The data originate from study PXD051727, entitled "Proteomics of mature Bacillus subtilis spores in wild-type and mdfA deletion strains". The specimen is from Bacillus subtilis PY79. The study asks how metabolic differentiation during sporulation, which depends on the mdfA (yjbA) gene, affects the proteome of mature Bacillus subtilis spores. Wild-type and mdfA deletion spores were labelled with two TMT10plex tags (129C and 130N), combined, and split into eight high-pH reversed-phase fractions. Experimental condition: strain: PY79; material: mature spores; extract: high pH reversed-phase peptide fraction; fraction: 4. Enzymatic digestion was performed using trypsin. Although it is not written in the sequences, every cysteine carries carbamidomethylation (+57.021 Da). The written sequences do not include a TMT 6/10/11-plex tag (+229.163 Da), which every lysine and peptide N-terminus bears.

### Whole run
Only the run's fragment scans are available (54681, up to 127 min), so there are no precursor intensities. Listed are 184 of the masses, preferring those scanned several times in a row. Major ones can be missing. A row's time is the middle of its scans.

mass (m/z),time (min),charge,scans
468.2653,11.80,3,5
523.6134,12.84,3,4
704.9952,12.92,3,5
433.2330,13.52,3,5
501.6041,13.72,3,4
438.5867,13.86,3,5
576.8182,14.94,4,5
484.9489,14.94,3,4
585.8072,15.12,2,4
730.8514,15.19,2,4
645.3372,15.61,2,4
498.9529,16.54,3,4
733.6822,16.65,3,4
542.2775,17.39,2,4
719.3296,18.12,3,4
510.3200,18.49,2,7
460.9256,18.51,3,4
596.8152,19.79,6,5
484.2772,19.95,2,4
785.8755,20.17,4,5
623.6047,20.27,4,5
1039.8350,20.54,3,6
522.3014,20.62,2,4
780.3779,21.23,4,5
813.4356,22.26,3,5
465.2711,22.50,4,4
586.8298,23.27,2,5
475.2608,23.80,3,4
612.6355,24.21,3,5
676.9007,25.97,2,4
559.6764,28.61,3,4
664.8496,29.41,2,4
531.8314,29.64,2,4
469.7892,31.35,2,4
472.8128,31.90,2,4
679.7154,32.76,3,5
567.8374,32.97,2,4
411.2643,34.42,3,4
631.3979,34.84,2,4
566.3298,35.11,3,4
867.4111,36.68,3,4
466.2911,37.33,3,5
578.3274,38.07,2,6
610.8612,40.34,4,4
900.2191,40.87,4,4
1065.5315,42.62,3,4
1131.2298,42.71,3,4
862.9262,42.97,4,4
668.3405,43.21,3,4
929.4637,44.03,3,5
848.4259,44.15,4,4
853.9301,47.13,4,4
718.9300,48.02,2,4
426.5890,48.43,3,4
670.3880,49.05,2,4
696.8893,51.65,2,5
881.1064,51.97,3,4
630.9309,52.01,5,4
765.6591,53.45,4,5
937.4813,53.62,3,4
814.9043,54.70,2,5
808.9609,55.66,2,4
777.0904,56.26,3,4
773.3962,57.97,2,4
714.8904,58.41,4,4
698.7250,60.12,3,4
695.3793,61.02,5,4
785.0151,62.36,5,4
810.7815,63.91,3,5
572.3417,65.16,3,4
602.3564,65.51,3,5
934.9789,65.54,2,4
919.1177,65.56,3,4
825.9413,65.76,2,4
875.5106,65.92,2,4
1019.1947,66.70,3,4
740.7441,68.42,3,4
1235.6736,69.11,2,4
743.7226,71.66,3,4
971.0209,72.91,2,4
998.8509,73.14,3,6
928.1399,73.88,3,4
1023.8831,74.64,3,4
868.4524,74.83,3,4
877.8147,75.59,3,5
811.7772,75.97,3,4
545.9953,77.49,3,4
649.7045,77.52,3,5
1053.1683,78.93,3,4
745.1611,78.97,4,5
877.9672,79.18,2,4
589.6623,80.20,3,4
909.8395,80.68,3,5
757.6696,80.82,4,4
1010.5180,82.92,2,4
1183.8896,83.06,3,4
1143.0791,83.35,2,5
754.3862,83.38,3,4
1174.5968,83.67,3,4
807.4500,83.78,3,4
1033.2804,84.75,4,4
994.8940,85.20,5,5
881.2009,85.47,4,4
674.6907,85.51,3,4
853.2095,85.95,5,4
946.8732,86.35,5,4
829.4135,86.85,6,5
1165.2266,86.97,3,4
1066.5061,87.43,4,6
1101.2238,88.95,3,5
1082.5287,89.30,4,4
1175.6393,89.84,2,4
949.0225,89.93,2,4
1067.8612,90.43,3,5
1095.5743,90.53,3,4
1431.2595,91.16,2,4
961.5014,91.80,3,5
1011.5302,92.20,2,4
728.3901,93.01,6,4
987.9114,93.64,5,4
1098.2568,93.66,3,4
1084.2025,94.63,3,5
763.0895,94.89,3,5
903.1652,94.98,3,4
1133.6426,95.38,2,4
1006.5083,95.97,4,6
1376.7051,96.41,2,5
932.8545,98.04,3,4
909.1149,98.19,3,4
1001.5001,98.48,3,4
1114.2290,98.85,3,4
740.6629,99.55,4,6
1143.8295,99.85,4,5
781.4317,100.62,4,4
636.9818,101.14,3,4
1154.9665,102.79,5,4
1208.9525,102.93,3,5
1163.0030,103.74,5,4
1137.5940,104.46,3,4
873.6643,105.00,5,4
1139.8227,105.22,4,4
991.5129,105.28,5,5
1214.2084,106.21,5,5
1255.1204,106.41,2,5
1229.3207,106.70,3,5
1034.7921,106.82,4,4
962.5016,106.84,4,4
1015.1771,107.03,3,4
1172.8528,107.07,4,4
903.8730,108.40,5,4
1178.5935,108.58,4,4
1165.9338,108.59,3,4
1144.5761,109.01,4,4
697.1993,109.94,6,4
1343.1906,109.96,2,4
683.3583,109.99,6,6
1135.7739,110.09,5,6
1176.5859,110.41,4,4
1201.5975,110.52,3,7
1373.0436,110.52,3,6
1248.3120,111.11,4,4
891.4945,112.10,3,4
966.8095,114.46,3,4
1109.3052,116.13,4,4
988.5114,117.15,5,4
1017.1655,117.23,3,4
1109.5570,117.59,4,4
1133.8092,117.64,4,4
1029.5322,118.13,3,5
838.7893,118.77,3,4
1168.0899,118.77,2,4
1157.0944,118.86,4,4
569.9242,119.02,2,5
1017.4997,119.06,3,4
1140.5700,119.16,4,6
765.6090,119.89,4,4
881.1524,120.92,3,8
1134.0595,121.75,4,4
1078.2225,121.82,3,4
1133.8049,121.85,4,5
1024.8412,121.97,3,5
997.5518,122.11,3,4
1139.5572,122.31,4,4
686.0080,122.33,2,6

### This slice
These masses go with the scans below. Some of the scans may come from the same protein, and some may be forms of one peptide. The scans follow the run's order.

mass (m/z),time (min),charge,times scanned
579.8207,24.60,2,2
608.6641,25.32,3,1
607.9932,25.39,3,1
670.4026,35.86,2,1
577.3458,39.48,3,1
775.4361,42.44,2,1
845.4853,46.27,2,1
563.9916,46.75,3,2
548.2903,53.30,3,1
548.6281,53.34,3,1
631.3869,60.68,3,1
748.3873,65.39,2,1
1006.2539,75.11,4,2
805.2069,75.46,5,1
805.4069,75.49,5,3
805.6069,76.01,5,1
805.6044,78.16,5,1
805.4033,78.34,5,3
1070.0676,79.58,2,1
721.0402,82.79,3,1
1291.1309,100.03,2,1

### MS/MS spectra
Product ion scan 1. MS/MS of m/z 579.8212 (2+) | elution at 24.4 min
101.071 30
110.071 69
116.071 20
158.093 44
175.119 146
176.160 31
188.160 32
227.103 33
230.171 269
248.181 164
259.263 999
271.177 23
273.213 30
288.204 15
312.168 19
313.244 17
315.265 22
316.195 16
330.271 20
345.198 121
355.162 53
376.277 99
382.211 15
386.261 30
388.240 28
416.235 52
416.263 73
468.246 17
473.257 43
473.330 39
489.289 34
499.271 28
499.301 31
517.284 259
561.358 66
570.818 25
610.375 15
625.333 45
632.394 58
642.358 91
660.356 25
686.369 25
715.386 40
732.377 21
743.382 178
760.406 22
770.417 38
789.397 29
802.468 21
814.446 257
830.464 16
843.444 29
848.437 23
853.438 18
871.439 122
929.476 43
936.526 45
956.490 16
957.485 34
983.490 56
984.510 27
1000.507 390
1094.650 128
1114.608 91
Candidate: DATPEQLR [99%]
Peak annotations:
230.171 whole tag
517.284 b3
814.446 y7
743.382 b5
175.119 y1
871.439 b6
345.198 b1
642.358 y5
416.263 y3
355.162 int PEQ
416.235 b2
625.333 y5-NH3
158.093 y1-NH3
715.386 a5
489.289 a3
101.071 imm. Q
843.444 a6
388.240 a2
499.271 b3-H2O
570.818 parent-H2O++
271.177 y2-NH3
468.246 int PEQL
288.204 y2

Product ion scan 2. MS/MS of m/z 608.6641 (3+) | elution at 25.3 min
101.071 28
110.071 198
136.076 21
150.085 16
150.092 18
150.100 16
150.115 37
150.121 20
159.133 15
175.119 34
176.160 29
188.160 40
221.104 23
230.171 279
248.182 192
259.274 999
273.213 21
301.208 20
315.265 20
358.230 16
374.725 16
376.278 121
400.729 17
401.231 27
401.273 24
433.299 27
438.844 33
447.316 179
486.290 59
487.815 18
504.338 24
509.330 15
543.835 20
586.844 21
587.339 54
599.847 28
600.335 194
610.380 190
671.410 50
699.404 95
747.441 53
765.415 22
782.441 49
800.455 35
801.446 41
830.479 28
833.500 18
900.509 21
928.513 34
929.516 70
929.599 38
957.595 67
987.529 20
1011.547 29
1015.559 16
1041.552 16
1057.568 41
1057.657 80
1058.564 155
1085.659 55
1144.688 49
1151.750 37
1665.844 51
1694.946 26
Candidate: AGQNVTQM[Oxidation]HYAK isolated at M+2 [99%]
Peak annotations:
230.171 whole tag
110.071 imm. H
600.335 b4
610.380 y3
447.316 y2
376.278 y1
699.404 b5
929.516 b7 isotope
486.290 b3
747.441 y4
671.410 a5
782.441 b6-H2O
800.455 b6
928.513 b7
1011.547 b8-CH4SO
101.071 imm. Q
830.479 y5-CH4SO
136.076 imm. Y
273.213 a1
301.208 b1
358.230 b2

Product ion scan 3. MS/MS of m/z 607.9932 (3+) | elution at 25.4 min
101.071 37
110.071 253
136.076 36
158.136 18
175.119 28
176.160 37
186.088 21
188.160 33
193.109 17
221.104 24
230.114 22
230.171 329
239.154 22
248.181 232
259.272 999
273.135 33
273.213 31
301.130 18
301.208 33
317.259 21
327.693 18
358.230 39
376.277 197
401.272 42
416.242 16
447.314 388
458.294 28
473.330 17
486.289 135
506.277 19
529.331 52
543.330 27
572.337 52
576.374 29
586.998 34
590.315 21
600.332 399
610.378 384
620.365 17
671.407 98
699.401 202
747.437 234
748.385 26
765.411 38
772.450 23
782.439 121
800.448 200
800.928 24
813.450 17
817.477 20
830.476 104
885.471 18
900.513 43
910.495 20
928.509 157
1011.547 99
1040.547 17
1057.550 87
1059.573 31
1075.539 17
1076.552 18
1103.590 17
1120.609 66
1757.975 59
Candidate: AGQNVTQM[Oxidation]HYAK [99%]
Peak annotations:
600.332 b4
447.314 y2
610.378 y3
230.171 whole tag
110.071 imm. H
747.437 y4
699.401 b5
800.448 b6
376.277 y1
928.509 b7
486.289 b3
782.439 b6-H2O
830.476 y5-CH4SO
1011.547 b8-CH4SO
671.407 a5
572.337 a4
900.513 a7
358.230 b2
101.071 imm. Q
136.076 imm. Y
301.208 b1
273.135 int HY-CO
273.213 a1
458.294 a3
772.450 a6
230.114 int TQ
186.088 int GQ
910.495 b7-H2O
301.130 int HY
1075.539 b8

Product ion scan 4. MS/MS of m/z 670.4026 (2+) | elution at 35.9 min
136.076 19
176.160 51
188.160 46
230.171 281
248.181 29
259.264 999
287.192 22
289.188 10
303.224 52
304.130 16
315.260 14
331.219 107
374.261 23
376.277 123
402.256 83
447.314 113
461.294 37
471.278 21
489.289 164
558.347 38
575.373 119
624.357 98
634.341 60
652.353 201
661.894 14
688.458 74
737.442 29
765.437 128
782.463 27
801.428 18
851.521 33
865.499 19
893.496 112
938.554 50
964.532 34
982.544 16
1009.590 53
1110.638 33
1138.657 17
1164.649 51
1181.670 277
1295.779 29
Candidate: TASYIQAK [99%]
Peak annotations:
230.171 whole tag
652.353 b4
489.289 b3
765.437 b5
376.277 y1
575.373 y3
447.314 y2
893.496 b6
331.219 b1
624.357 a4
402.256 b2
688.458 y4
634.341 b4-H2O
1009.590 y7
303.224 a1
938.554 y6
558.347 y3-NH3
461.294 a3
964.532 b7
851.521 y5
737.442 a5
374.261 a2
471.278 b3-H2O
136.076 imm. Y
865.499 a6
661.894 parent-NH3++

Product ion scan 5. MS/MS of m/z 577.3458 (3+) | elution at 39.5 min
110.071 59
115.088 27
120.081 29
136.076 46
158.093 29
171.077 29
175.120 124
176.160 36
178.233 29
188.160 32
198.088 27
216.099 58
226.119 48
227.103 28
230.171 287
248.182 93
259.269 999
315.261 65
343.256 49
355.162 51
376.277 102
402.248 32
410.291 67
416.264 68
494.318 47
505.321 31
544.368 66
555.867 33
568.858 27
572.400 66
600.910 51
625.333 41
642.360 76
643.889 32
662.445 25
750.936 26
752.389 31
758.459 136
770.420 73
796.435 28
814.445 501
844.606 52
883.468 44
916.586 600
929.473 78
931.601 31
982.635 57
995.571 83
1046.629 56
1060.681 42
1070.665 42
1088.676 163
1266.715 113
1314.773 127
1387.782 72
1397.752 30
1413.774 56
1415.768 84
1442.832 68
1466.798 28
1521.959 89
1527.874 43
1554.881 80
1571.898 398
Against scan 1, the neutral mass is about 571.39 Da heavier. Shared peaks include that scan's y1, y3, y5 and y7. Moved by the same mass: scan 1's b1 to 916.586 (b4 here), b3 to 1088.676 (b6 here), b5 to 1314.773 (b8 here), b6 to 1442.832 (b9 here).
Candidate: LTKDATPEQLR [99%]
Peak annotations:
916.586 b4
814.445 y7
230.171 whole tag
1088.676 b6
1314.773 b8
175.120 y1
929.473 y8
642.360 y5
1387.782 y10
416.264 y3
1442.832 b9
315.261 a1
355.162 int PEQ
343.256 b1
494.318 b5++
1070.665 b6-H2O
1060.681 a6
625.333 y5-NH3
158.093 y1-NH3
796.435 y7-H2O

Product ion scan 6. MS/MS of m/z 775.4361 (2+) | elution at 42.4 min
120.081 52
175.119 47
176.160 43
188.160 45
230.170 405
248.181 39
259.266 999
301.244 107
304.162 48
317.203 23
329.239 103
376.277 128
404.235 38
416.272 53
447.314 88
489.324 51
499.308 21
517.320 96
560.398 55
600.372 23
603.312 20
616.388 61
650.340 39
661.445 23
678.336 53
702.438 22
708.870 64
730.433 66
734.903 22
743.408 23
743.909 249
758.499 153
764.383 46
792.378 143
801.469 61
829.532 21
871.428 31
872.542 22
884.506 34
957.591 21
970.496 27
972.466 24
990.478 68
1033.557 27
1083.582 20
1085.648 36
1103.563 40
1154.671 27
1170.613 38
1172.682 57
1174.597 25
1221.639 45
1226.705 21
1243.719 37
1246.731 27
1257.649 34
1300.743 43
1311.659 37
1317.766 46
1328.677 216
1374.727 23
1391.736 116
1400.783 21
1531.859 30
Candidate: VSTCN[Deamidated]PTLAK [99%]
Peak annotations:
230.170 whole tag
758.499 y5
792.378 b5
376.277 y1
301.244 a1
329.239 b1
517.320 b3
447.314 y2
990.478 b7
560.398 y3
416.272 b2
489.324 a3
764.383 a5
1221.639 y9
1103.563 b8
871.428 b6-H2O
1033.557 y7
1174.597 b9
972.466 b7-H2O
661.445 y4
499.308 b3-H2O

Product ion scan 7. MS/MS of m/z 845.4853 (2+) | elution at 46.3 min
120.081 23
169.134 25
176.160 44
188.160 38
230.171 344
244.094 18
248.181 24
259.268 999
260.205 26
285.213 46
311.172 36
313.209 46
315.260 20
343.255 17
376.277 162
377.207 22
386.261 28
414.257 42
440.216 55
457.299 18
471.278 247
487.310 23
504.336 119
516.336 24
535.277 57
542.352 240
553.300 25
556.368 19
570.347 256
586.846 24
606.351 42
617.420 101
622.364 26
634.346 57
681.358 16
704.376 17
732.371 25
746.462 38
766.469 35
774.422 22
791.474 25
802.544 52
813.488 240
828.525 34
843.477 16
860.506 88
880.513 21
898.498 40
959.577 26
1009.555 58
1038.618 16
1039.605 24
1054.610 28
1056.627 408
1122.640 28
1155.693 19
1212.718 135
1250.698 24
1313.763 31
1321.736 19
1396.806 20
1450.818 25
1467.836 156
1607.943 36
Candidate: M[Oxidation]TGVPVNELQK [99%]
Peak annotations:
1056.627 y7
230.171 whole tag
570.347 b4-CH4SO
471.278 b3-CH4SO
813.488 parent-CH4SO++
376.277 y1
1212.718 y9
504.336 y2
617.420 y3
860.506 y5
1009.555 b8-CH4SO
634.346 b4
535.277 b3
440.216 int PVNE
606.351 a4
414.257 b2-CH4SO
746.462 y4
311.172 int PVN
766.469 b6-CH4SO
1313.763 y10
1122.640 b9-CH4SO
959.577 y6
553.300 int PVNEL
1039.605 y7-NH3
1250.698 b10-CH4SO
487.310 y2-NH3
377.207 b1
880.513 b7-CH4SO
1155.693 y8
843.477 y5-NH3
1038.618 y7-H2O
681.358 int PVNELQ

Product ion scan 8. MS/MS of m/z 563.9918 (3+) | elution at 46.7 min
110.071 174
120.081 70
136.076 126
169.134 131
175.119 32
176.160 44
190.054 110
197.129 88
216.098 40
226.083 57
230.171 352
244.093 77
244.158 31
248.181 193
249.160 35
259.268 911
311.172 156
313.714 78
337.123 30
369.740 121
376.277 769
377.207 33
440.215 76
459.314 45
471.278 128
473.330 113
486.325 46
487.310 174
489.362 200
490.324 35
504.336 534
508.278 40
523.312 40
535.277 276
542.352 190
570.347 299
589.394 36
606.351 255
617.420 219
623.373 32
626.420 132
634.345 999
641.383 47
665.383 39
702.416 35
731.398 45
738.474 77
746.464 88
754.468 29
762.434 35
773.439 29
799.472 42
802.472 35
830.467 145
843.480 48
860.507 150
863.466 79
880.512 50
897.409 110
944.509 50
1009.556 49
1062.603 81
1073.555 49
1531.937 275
Same neutral mass as scan 7, at another charge and at about the same time. Recurring here: that scan's b1, b3, b4, y1, y2, y3, y4 and y5.
Candidate: M[Oxidation]TGVPVNELQK [99%]
Peak annotations:
634.345 b4
376.277 y1
504.336 y2
230.171 whole tag
570.347 b4-CH4SO
535.277 b3
606.351 a4
617.420 y3
487.310 y2-NH3
311.172 int PVN
860.507 y5
830.467 b6
169.134 int VP-CO
471.278 b3-CH4SO
197.129 int VP
746.464 y4
244.093 int NE
440.215 int PVNE
226.083 int NE-H2O
880.512 b7-CH4SO
944.509 b7
1073.555 b8
1009.556 b8-CH4SO
843.480 y5-NH3
486.325 y2-H2O
731.398 b5
216.098 int NE-CO
802.472 a6
377.207 b1
244.158 y2-NH3++

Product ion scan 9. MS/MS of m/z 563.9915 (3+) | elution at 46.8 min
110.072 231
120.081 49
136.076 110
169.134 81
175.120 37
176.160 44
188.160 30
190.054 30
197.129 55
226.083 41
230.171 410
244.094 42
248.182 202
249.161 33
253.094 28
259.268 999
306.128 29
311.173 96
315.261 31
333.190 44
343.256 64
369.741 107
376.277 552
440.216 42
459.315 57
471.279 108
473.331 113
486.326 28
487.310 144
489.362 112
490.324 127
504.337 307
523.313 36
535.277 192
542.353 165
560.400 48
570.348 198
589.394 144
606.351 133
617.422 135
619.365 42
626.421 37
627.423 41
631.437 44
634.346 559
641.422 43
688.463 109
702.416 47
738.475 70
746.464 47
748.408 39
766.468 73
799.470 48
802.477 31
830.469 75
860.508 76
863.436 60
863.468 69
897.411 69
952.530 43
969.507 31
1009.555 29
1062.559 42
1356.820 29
Same precursor as scan 8 and at about the same time. The peaks in common include that scan's b3, b4, b6, y1, y2, y3, y4 and y5.
Candidate: M[Oxidation]TGVPVNELQK [99%]
Peak annotations:
634.346 b4
376.277 y1
230.171 whole tag
504.337 y2
570.348 b4-CH4SO
535.277 b3
487.310 y2-NH3
617.422 y3
606.351 a4
471.279 b3-CH4SO
311.173 int PVN
860.508 y5
830.469 b6
766.468 b6-CH4SO
746.464 y4
440.216 int PVNE
802.477 a6
1009.555 b8-CH4SO
486.326 y2-H2O

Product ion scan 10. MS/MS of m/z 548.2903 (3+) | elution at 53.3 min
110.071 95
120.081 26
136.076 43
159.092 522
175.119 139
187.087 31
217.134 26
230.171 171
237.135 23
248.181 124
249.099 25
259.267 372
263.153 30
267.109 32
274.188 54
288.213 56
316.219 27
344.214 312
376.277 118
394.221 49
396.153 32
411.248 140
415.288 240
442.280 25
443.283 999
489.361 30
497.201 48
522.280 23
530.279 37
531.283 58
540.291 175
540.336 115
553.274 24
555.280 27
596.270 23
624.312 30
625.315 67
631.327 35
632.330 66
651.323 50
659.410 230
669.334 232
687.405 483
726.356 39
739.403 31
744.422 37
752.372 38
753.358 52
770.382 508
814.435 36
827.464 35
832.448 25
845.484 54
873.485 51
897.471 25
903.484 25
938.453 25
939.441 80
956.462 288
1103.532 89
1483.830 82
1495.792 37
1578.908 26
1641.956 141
Candidate: NVPFWTEEHVR [99%]
Peak annotations:
443.283 b2
159.092 imm. W
770.382 y6
687.405 b4
344.214 b1
956.462 y7
415.288 a2
669.334 y5
659.410 a4
540.291 y4
230.171 whole tag
411.248 y3
175.119 y1
540.336 b3
110.071 imm. H
1103.532 y8
939.441 y7-NH3
274.188 y2
845.484 a5
753.358 y6-NH3
873.485 b5
651.323 y5-H2O
394.221 y3-NH3
497.201 int TEEH
752.372 y6-H2O
396.153 int EEH
267.109 int EH
316.219 a1
120.081 imm. F
938.453 y7-H2O
249.099 int EH-H2O
237.135 int HV
522.280 y4-H2O
Likely co-fragmented peptide: QGDTLSAIASQYR, charge 3, m/z 546.96; its peaks: b3 530.279, y4 553.274, y5 624.312, b4 631.327

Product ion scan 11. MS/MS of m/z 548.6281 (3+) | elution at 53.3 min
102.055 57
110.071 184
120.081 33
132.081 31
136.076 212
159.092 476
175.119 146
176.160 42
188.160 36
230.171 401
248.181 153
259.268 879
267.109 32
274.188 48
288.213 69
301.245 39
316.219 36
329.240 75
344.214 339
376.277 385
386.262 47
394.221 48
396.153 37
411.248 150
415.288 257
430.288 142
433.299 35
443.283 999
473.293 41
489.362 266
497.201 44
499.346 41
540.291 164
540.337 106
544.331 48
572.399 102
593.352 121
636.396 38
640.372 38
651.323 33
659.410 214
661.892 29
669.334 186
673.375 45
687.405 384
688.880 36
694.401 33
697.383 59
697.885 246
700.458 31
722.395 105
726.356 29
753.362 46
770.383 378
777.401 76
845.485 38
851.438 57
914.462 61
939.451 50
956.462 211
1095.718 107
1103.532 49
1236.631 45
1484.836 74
Candidate: NVPFWTEEHVR isolated at M+1 [90%]
Peak annotations:
443.283 b2
159.092 imm. W
230.171 whole tag
687.405 b4
770.383 y6
344.214 b1
415.288 a2
659.410 a4
956.462 y7
669.334 y5
110.071 imm. H
540.291 y4
411.248 y3
175.119 y1
540.337 b3
102.055 imm. E
1103.532 y8
274.188 y2
394.221 y3-NH3
753.362 y6-NH3
497.201 int TEEH
396.153 int EEH
316.219 a1
120.081 imm. F
651.323 y5-H2O
267.109 int EH

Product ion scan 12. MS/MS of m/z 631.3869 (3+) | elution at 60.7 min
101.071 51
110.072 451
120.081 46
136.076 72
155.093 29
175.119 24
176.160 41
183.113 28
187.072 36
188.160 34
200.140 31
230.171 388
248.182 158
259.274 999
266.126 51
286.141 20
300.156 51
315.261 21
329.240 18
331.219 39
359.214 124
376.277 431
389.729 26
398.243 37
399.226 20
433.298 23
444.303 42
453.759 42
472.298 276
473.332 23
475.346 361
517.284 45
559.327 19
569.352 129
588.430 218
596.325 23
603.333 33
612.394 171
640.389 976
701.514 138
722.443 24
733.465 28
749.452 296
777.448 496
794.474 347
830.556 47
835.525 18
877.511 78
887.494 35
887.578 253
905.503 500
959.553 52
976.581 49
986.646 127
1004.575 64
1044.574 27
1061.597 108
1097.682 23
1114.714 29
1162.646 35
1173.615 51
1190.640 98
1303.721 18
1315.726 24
Candidate: ELPAHQVGELIVK isolated at M+1 [99%]
Peak annotations:
640.389 b4
905.503 b6
777.448 b5
110.072 imm. H
376.277 y1
230.171 whole tag
475.346 y2
749.452 a5
472.298 b2
887.578 y6
588.430 y3
612.394 a4
701.514 y4
569.352 b3
986.646 y7
359.214 b1
1061.597 b8
1190.640 b9
877.511 a6
1004.575 b7
1173.615 b9-NH3
101.071 imm. Q
300.156 int GEL
266.126 int HQ
976.581 a7
830.556 y5
444.303 a2
331.219 a1
187.072 int GE
1162.646 a9
887.494 b6-H2O
1114.714 y8
1044.574 b8-NH3
1097.682 y8-NH3
399.226 int VGEL
286.141 int VGE
1303.721 b10

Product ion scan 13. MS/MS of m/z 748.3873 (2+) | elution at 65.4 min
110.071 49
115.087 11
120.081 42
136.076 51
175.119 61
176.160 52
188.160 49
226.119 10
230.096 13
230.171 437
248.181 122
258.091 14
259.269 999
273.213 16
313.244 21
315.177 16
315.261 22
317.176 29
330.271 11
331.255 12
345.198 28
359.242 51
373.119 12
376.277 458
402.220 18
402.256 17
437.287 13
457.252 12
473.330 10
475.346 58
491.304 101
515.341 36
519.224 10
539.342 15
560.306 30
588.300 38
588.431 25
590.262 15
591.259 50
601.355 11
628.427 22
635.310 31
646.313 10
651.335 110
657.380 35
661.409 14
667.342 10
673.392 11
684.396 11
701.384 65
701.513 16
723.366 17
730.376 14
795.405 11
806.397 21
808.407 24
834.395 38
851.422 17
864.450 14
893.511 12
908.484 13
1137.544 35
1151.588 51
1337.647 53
Candidate: DGWLYTGDLAR [90%]
Peak annotations:
230.171 whole tag
701.384 b4
175.119 y1
359.242 y3
136.076 imm. Y
1151.588 y10
588.300 b3
1137.544 b8
560.306 a3
345.198 b1
402.220 b2
864.450 b5
908.484 y8
673.392 a4
795.405 y7

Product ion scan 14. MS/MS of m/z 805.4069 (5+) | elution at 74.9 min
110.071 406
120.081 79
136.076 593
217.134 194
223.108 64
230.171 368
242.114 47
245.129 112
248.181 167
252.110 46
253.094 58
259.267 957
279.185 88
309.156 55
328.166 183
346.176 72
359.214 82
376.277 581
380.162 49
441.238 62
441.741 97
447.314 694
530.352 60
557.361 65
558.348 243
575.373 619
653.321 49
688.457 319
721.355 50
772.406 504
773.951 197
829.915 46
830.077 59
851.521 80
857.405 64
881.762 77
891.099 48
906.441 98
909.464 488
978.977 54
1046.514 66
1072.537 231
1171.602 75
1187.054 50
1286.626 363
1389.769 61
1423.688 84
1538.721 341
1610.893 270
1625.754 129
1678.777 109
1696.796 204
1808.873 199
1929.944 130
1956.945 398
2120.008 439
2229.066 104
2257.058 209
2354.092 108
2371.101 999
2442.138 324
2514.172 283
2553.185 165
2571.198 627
Against scan 4, the neutral mass is about 2683.21 Da heavier. Shared peaks include that scan's y1, y2, y3, y4 and y5.
Candidate: EAGLGDHYVN[Deamidated]HDSALFYHNAAGVPFTASYIQAK [98%]
Peak annotations:
2371.101 b19
447.314 y2
575.373 y3
136.076 imm. Y
376.277 y1
772.406 b6
909.464 b7
2120.008 b17
110.071 imm. H
1956.945 b16
230.171 whole tag
1286.626 b10
1538.721 b12
2442.138 b20
688.457 y4
558.348 y3-NH3
1072.537 b8
2257.058 b18
1696.796 b14
217.134 int PF-CO
328.166 int PFT-H2O
2553.185 b22-NH3
1625.754 b13
245.129 int PF
1678.777 b14-H2O
2354.092 b19-NH3
2229.066 a18
1423.688 b11
359.214 b1
851.521 y5
120.081 imm. F
1171.602 b9
346.176 int PFT
557.361 y3-H2O
857.405 b22+++
253.094 int DH
978.977 b16++
252.110 int HN

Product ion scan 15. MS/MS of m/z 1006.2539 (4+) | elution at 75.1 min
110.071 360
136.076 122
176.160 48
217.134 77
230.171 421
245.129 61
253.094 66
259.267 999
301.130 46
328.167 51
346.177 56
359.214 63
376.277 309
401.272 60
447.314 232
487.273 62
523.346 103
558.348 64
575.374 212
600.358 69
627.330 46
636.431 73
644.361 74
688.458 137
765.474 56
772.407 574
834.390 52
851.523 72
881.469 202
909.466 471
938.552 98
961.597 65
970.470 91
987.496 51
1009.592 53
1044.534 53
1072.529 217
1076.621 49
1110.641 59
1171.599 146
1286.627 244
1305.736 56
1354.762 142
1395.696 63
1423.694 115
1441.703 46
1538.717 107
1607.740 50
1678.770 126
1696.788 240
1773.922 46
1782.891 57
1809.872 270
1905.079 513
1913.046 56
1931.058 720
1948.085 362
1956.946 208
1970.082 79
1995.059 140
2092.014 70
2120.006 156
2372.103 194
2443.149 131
Relative to scan 14, this peptide measures about 1.01 Da lighter. Recurring here: scan 14's b7, b8, b9, y1, y2, y3, y4 and y5.
Candidate: EAGLGDHYVNHDSALFYHNAAGVPFTASYIQAK [90%]
Peak annotations:
772.407 b6
909.466 b7
230.171 whole tag
110.071 imm. H
376.277 y1
447.314 y2
1072.529 b8
575.374 y3
881.469 a7
1171.599 b9
1354.762 y10
688.458 y4
1678.770 b14-NH3
136.076 imm. Y
938.552 y6
851.523 y5
600.358 b4
558.348 y3-NH3
359.214 b1
487.273 b3
1110.641 y8
346.177 int PFT
1009.592 y7
1044.534 a8
328.167 int PFT-H2O
1607.740 b13-NH3

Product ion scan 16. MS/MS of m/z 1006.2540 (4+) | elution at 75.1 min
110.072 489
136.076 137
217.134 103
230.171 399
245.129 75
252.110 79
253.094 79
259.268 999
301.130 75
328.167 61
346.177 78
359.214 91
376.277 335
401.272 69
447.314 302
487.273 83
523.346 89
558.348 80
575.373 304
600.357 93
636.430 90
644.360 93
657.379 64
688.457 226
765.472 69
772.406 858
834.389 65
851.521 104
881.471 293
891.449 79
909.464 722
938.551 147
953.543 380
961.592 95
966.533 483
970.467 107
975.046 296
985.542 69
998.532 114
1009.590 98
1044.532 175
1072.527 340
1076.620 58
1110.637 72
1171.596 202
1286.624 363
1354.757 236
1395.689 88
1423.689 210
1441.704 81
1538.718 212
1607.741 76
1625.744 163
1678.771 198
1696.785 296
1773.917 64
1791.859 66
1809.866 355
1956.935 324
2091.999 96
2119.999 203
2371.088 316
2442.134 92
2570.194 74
Same precursor as scan 15 and at about the same time. The peaks in common include that scan's y2, y3, y4, y5, y6, y7, y8 and y10.
Candidate: EAGLGDHYVNHDSALFYHNAAGVPFTASYIQAK [90%]
Peak annotations:
772.406 b6
909.464 b7
110.072 imm. H
230.171 whole tag
1072.527 b8
376.277 y1
575.373 y3
447.314 y2
881.471 a7
1354.757 y10
688.457 y4
1171.596 b9
1678.771 b14-NH3
1044.532 a8
938.551 y6
136.076 imm. Y
851.521 y5
217.134 int PF-CO
1009.590 y7
600.357 b4
359.214 b1
487.273 b3
558.348 y3-NH3
253.094 int DH
252.110 int NH
891.449 b7-H2O
346.177 int PFT
1607.741 b13-NH3
245.129 int PF
301.130 int HY
1110.637 y8
1791.859 b15-NH3
657.379 b5
328.167 int PFT-H2O

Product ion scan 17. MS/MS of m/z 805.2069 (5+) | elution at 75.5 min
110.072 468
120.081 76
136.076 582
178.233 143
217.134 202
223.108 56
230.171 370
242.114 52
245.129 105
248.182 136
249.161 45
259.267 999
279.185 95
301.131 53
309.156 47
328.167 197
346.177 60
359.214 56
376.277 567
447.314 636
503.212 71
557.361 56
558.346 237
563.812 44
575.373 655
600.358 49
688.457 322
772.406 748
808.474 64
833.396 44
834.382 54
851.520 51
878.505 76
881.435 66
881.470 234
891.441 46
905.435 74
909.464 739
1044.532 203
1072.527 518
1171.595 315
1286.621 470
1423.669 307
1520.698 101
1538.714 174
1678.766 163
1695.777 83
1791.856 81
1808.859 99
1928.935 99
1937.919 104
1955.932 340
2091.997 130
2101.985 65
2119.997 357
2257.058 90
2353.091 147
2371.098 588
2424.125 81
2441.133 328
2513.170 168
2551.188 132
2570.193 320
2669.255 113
The same neutral mass as scan 16, in a different charge state and at about the same time. The peaks in common include that scan's b7, b8, b9, y1, y2, y3, y4 and y5.
Candidate: EAGLGDHYVNHDSALFYHNAAGVPFTASYIQAK [90%]
Peak annotations:
772.406 b6
909.464 b7
575.373 y3
447.314 y2
136.076 imm. Y
376.277 y1
1072.527 b8
110.072 imm. H
230.171 whole tag
1955.932 b16
2441.133 b20
688.457 y4
1171.595 b9
558.346 y3-NH3
881.470 a7
1044.532 a8
217.134 int PF-CO
328.167 int PFT-H2O
1678.766 b14-NH3
2353.091 b19-NH3
2551.188 b22-H2O
245.129 int PF
1937.919 b16-H2O
1520.698 b12-NH3
1808.859 b15
1695.777 b14
1791.856 b15-NH3
2424.125 b20-NH3
120.081 imm. F
2101.985 b17-NH3
346.177 int PFT
557.361 y3-H2O
359.214 b1
301.131 int HY
851.520 y5
600.358 b4

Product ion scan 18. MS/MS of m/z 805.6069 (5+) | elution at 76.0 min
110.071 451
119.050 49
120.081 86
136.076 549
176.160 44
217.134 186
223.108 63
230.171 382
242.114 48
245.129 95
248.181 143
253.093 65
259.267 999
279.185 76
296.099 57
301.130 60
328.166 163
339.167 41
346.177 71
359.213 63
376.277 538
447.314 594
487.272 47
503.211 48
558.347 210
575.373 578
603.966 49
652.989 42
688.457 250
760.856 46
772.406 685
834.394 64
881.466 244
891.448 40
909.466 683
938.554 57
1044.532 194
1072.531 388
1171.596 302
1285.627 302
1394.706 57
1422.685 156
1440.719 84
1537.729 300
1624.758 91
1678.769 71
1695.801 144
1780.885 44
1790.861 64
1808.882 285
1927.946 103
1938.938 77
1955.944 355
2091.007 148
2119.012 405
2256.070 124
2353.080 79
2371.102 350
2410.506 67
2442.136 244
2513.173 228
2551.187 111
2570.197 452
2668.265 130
Candidate: EAGLGDHYVNHDSALFYHN[Deamidated]AAGVPFTASYIQAK isolated at M+1 [90%]
Peak annotations:
772.406 b6
909.466 b7
447.314 y2
575.373 y3
136.076 imm. Y
376.277 y1
2570.197 b22
110.071 imm. H
2119.012 b17
1072.531 b8
230.171 whole tag
1955.944 b16
2371.102 b19
1171.596 b9
1537.729 b12
1808.882 b15
688.457 y4
881.466 a7
2442.136 b20
2513.173 b21
558.347 y3-NH3
1044.532 a8
217.134 int PF-CO
328.166 int PFT-H2O
2091.007 a17
1695.801 b14
2256.070 b18
1927.946 a16
245.129 int PF
1624.758 b13
120.081 imm. F
2353.080 b19-H2O
1938.938 b16-NH3
346.177 int PFT
1678.769 b14-NH3
253.093 int DH
1790.861 b15-H2O
359.213 b1
301.130 int HY
938.554 y6
487.272 b3
760.856 b12-NH3++
1780.885 a15
891.448 b7-H2O

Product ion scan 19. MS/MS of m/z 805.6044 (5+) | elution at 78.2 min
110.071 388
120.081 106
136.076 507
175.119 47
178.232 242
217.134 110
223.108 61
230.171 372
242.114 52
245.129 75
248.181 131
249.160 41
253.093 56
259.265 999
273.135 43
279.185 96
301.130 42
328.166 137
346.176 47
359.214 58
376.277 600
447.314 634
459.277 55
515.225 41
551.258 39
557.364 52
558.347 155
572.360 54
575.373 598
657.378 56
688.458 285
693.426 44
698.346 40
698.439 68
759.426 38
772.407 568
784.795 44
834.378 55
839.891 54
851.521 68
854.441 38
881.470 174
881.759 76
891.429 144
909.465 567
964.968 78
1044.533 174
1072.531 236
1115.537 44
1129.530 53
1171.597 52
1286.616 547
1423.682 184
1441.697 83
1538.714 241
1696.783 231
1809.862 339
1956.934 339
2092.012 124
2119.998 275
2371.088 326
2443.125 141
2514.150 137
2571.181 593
Relative to scan 14, the neutral mass is about 0.99 Da heavier. Shared peaks include that scan's b14, b16, b17, y1, y2, y3, y4 and y5. Shifted by that mass: that scan's b20 to 2443.125.
Candidate: EAGLGDHYVN[Deamidated]HDSALFYHN[Deamidated]AAGVPFTASYIQAK [75%]; else EAGLGDHYVN[Deamidated]HDSALFYHNAAGVPFTASYIQAK isolated at M+1 [20%]
The extra dalton could be deamidation or an isotope peak.
Peak annotations, assuming the first:
447.314 y2
376.277 y1
575.373 y3
2571.181 b22
772.407 b6
909.465 b7
1286.616 b10
136.076 imm. Y
110.071 imm. H
230.171 whole tag
1956.934 b16
1809.862 b15
688.458 y4
2119.998 b17
1538.714 b12
1072.531 b8
1696.783 b14
1423.682 b11
1044.533 a8
881.470 a7
558.347 y3-NH3
2443.125 b20
328.166 int PFT-H2O
2514.150 b21
2092.012 a17
217.134 int PF-CO
120.081 imm. F
245.129 int PF
851.521 y5
359.214 b1
657.378 b5
253.093 int DH
459.277 a3
839.891 b14-H2O++
1171.597 b9
557.364 y3-H2O
346.176 int PFT
273.135 int HY-CO
301.130 int HY
515.225 int DHYV

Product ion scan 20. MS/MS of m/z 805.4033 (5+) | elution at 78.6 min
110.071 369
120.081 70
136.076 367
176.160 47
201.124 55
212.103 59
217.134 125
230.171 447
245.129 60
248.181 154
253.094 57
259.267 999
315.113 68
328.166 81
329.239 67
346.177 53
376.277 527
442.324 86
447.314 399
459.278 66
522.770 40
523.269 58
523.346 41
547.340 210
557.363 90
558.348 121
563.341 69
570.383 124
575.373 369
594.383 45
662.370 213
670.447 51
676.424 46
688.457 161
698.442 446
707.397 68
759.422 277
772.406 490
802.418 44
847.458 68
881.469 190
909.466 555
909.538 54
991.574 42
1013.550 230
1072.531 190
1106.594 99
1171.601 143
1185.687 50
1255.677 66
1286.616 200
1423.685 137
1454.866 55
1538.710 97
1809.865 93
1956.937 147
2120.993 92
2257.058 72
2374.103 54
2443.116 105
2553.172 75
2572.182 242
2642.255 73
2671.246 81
The same precursor as scan 14, but 4 min later. Recurring here: scan 14's b11, b12, b16, b18, y1, y2, y3 and y4.
Candidate: EAGLGDHYVN[Deamidated]HDSALFYHNAAGVPFTASYIQAK [90%]
Peak annotations:
909.466 b7
376.277 y1
772.406 b6
230.171 whole tag
447.314 y2
575.373 y3
110.071 imm. H
136.076 imm. Y
1286.616 b10
1072.531 b8
881.469 a7
688.457 y4
1956.937 b16
1171.601 b9
1423.685 b11
217.134 int PF-CO
558.348 y3-NH3
1538.710 b12
1809.865 b15
557.363 y3-H2O
328.166 int PFT-H2O
2553.172 b22-NH3
2257.058 b18
120.081 imm. F
459.278 a3
245.129 int PF
253.094 int DH
346.177 int PFT
670.447 y4-H2O
991.574 y7-H2O

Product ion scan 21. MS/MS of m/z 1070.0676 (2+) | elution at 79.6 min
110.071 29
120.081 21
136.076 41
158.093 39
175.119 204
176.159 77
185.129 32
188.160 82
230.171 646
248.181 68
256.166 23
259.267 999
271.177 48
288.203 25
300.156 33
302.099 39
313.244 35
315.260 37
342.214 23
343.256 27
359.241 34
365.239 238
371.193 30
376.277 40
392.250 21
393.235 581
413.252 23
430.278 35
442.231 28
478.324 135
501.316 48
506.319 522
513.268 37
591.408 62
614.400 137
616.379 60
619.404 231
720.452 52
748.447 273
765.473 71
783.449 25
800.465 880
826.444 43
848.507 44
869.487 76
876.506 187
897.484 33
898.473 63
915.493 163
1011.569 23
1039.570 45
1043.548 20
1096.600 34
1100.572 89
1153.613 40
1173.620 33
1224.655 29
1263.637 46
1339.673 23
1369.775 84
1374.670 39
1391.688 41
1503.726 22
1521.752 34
Candidate: YLIEQYGGADGELAAALR [99%]
Peak annotations:
800.465 y8
230.171 whole tag
393.235 b1
506.319 b2
748.447 b4
365.239 a1
619.404 b3
175.119 y1
876.506 b5
915.493 y9
614.400 y6
478.324 a2
1100.572 y12
898.473 y9-NH3
591.408 a3
720.452 a4
501.316 y5
271.177 y2-NH3
1263.637 y13
1039.570 b6
848.507 a5
1391.688 y14
136.076 imm. Y
1153.613 b8
158.093 y1-NH3
1374.670 y14-NH3
302.099 int DGE
513.268 y11-H2O++
430.278 y4
1096.600 b7
359.241 y3
897.484 y9-H2O
300.156 int GEL
185.129 int LA
371.193 int IEQ
1224.655 b9
288.203 y2
1339.673 b10
1011.569 a6
342.214 y3-NH3
413.252 y4-NH3
256.166 int LAA
1043.548 y11

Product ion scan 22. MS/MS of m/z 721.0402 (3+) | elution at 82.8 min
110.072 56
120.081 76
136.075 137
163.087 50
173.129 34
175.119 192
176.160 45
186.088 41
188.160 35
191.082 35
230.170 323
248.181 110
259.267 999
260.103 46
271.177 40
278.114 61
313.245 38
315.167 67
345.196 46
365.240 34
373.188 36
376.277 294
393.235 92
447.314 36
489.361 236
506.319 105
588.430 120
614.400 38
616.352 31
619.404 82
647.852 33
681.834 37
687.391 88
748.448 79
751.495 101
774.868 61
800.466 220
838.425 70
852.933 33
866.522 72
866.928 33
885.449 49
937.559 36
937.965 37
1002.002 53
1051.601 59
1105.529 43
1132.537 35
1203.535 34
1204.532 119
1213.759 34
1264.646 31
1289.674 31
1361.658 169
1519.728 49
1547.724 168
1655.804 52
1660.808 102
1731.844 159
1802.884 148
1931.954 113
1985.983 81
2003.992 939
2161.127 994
Compared with scan 21, the neutral mass is about 21.98 Da heavier. Shared peaks include that scan's b1, b2, b3, b4, y1, y6 and y8. Shifted by that mass: scan 21's b10 to 1361.658.
Candidate: YLIEQYGGADGELAAALR plus a sodium ion in place of a proton (+21.982 Da), site not determined [90%]
Peak annotations:
2161.127 parent
230.170 whole tag
800.466 y8
175.119 y1
1361.658 b10
1547.724 b12
1731.844 b14
1802.884 b15
136.075 imm. Y
506.319 b2
1660.808 b13
393.235 b1
619.404 b3
748.448 b4
278.114 int YGG
1655.804 y16
1519.728 a12
1105.529 y12-NH3
186.088 int GGA
271.177 y2-NH3
614.400 y6
365.240 a1

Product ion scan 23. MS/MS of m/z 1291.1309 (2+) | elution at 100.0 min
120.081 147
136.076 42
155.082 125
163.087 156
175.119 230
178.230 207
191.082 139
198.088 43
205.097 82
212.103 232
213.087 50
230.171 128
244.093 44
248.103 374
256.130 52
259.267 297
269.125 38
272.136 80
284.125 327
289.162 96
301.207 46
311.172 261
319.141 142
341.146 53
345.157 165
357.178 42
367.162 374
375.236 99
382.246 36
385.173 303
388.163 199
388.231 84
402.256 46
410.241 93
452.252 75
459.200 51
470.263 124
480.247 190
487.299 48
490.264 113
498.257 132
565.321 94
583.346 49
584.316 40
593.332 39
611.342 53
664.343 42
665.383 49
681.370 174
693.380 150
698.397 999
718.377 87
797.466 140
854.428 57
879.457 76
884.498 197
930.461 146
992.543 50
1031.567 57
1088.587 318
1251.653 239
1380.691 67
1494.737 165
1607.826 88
Candidate: ATYQWLIDISDDPDLN[Deamidated]DSLR isolated at M+1 [75%]
Peak annotations:
175.119 y1
693.380 b4
930.461 y8
230.171 whole tag
490.264 y4
375.236 y3
565.321 b3
718.377 y6
879.457 b5
992.543 b6
665.383 a4
402.256 b2
301.207 b1
136.076 imm. Y

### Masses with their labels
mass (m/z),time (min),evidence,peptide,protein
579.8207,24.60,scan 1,DATPEQLR,cotJC
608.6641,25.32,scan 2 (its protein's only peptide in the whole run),AGQNVTQM[Oxidation]HYAK isolated at M+2,thiC (rests on one peptide)
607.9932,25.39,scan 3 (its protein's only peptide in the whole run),AGQNVTQM[Oxidation]HYAK,thiC (rests on one peptide)
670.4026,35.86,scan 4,TASYIQAK,cotJC
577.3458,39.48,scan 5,LTKDATPEQLR,cotJC
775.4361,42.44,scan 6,VSTCN[Deamidated]PTLAK,cotJC
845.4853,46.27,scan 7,M[Oxidation]TGVPVNELQK,nnrD
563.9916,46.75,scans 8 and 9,M[Oxidation]TGVPVNELQK,nnrD
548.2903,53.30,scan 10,NVPFWTEEHVR,nnrD
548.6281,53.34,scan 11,NVPFWTEEHVR isolated at M+1,nnrD
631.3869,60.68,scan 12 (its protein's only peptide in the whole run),ELPAHQVGELIVK isolated at M+1,lcfB (rests on one peptide)
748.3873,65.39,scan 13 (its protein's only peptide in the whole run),DGWLYTGDLAR,lcfB (rests on one peptide)
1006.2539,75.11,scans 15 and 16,EAGLGDHYVNHDSALFYHNAAGVPFTASYIQAK,cotJC
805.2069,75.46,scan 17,EAGLGDHYVNHDSALFYHNAAGVPFTASYIQAK,cotJC
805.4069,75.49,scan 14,EAGLGDHYVN[Deamidated]HDSALFYHNAAGVPFTASYIQAK,cotJC
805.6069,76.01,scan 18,EAGLGDHYVNHDSALFYHN[Deamidated]AAGVPFTASYIQAK isolated at M+1,cotJC
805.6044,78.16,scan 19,EAGLGDHYVN[Deamidated]HDSALFYHN[Deamidated]AAGVPFTASYIQAK (uncertain),cotJC
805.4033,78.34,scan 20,EAGLGDHYVN[Deamidated]HDSALFYHNAAGVPFTASYIQAK,cotJC
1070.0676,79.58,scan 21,YLIEQYGGADGELAAALR,cotJC
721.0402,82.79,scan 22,YLIEQYGGADGELAAALR with a sodium ion in place of a proton (+21.982 Da) (unlocalised),cotJC
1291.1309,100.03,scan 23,ATYQWLIDISDDPDLN[Deamidated]DSLR isolated at M+1 (uncertain),"cotJC, if the peptide is right"

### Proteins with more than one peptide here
- Scans 1, 4, 5, 6, 14, 15, 16, 17, 18, 19, 20, 21 and 22: 6 peptides of Protein CotJC (cotJC, Q45538). These scans cover residues 14-41 and 78-121 of its 189 residues. Scan 23 may belong here too.
- Scans 7, 8, 9, 10 and 11: 2 peptides of ADP-dependent (S)-NAD(P)H-hydrate dehydratase (nnrD, P94368). These scans cover residues 2-12 and 156-166 of its 276 residues.
- Scans 12 and 13: 2 peptides of Long-chain-fatty-acid--CoA ligase (lcfB, O07610). These scans cover residues 356-368 and 389-399 of its 513 residues.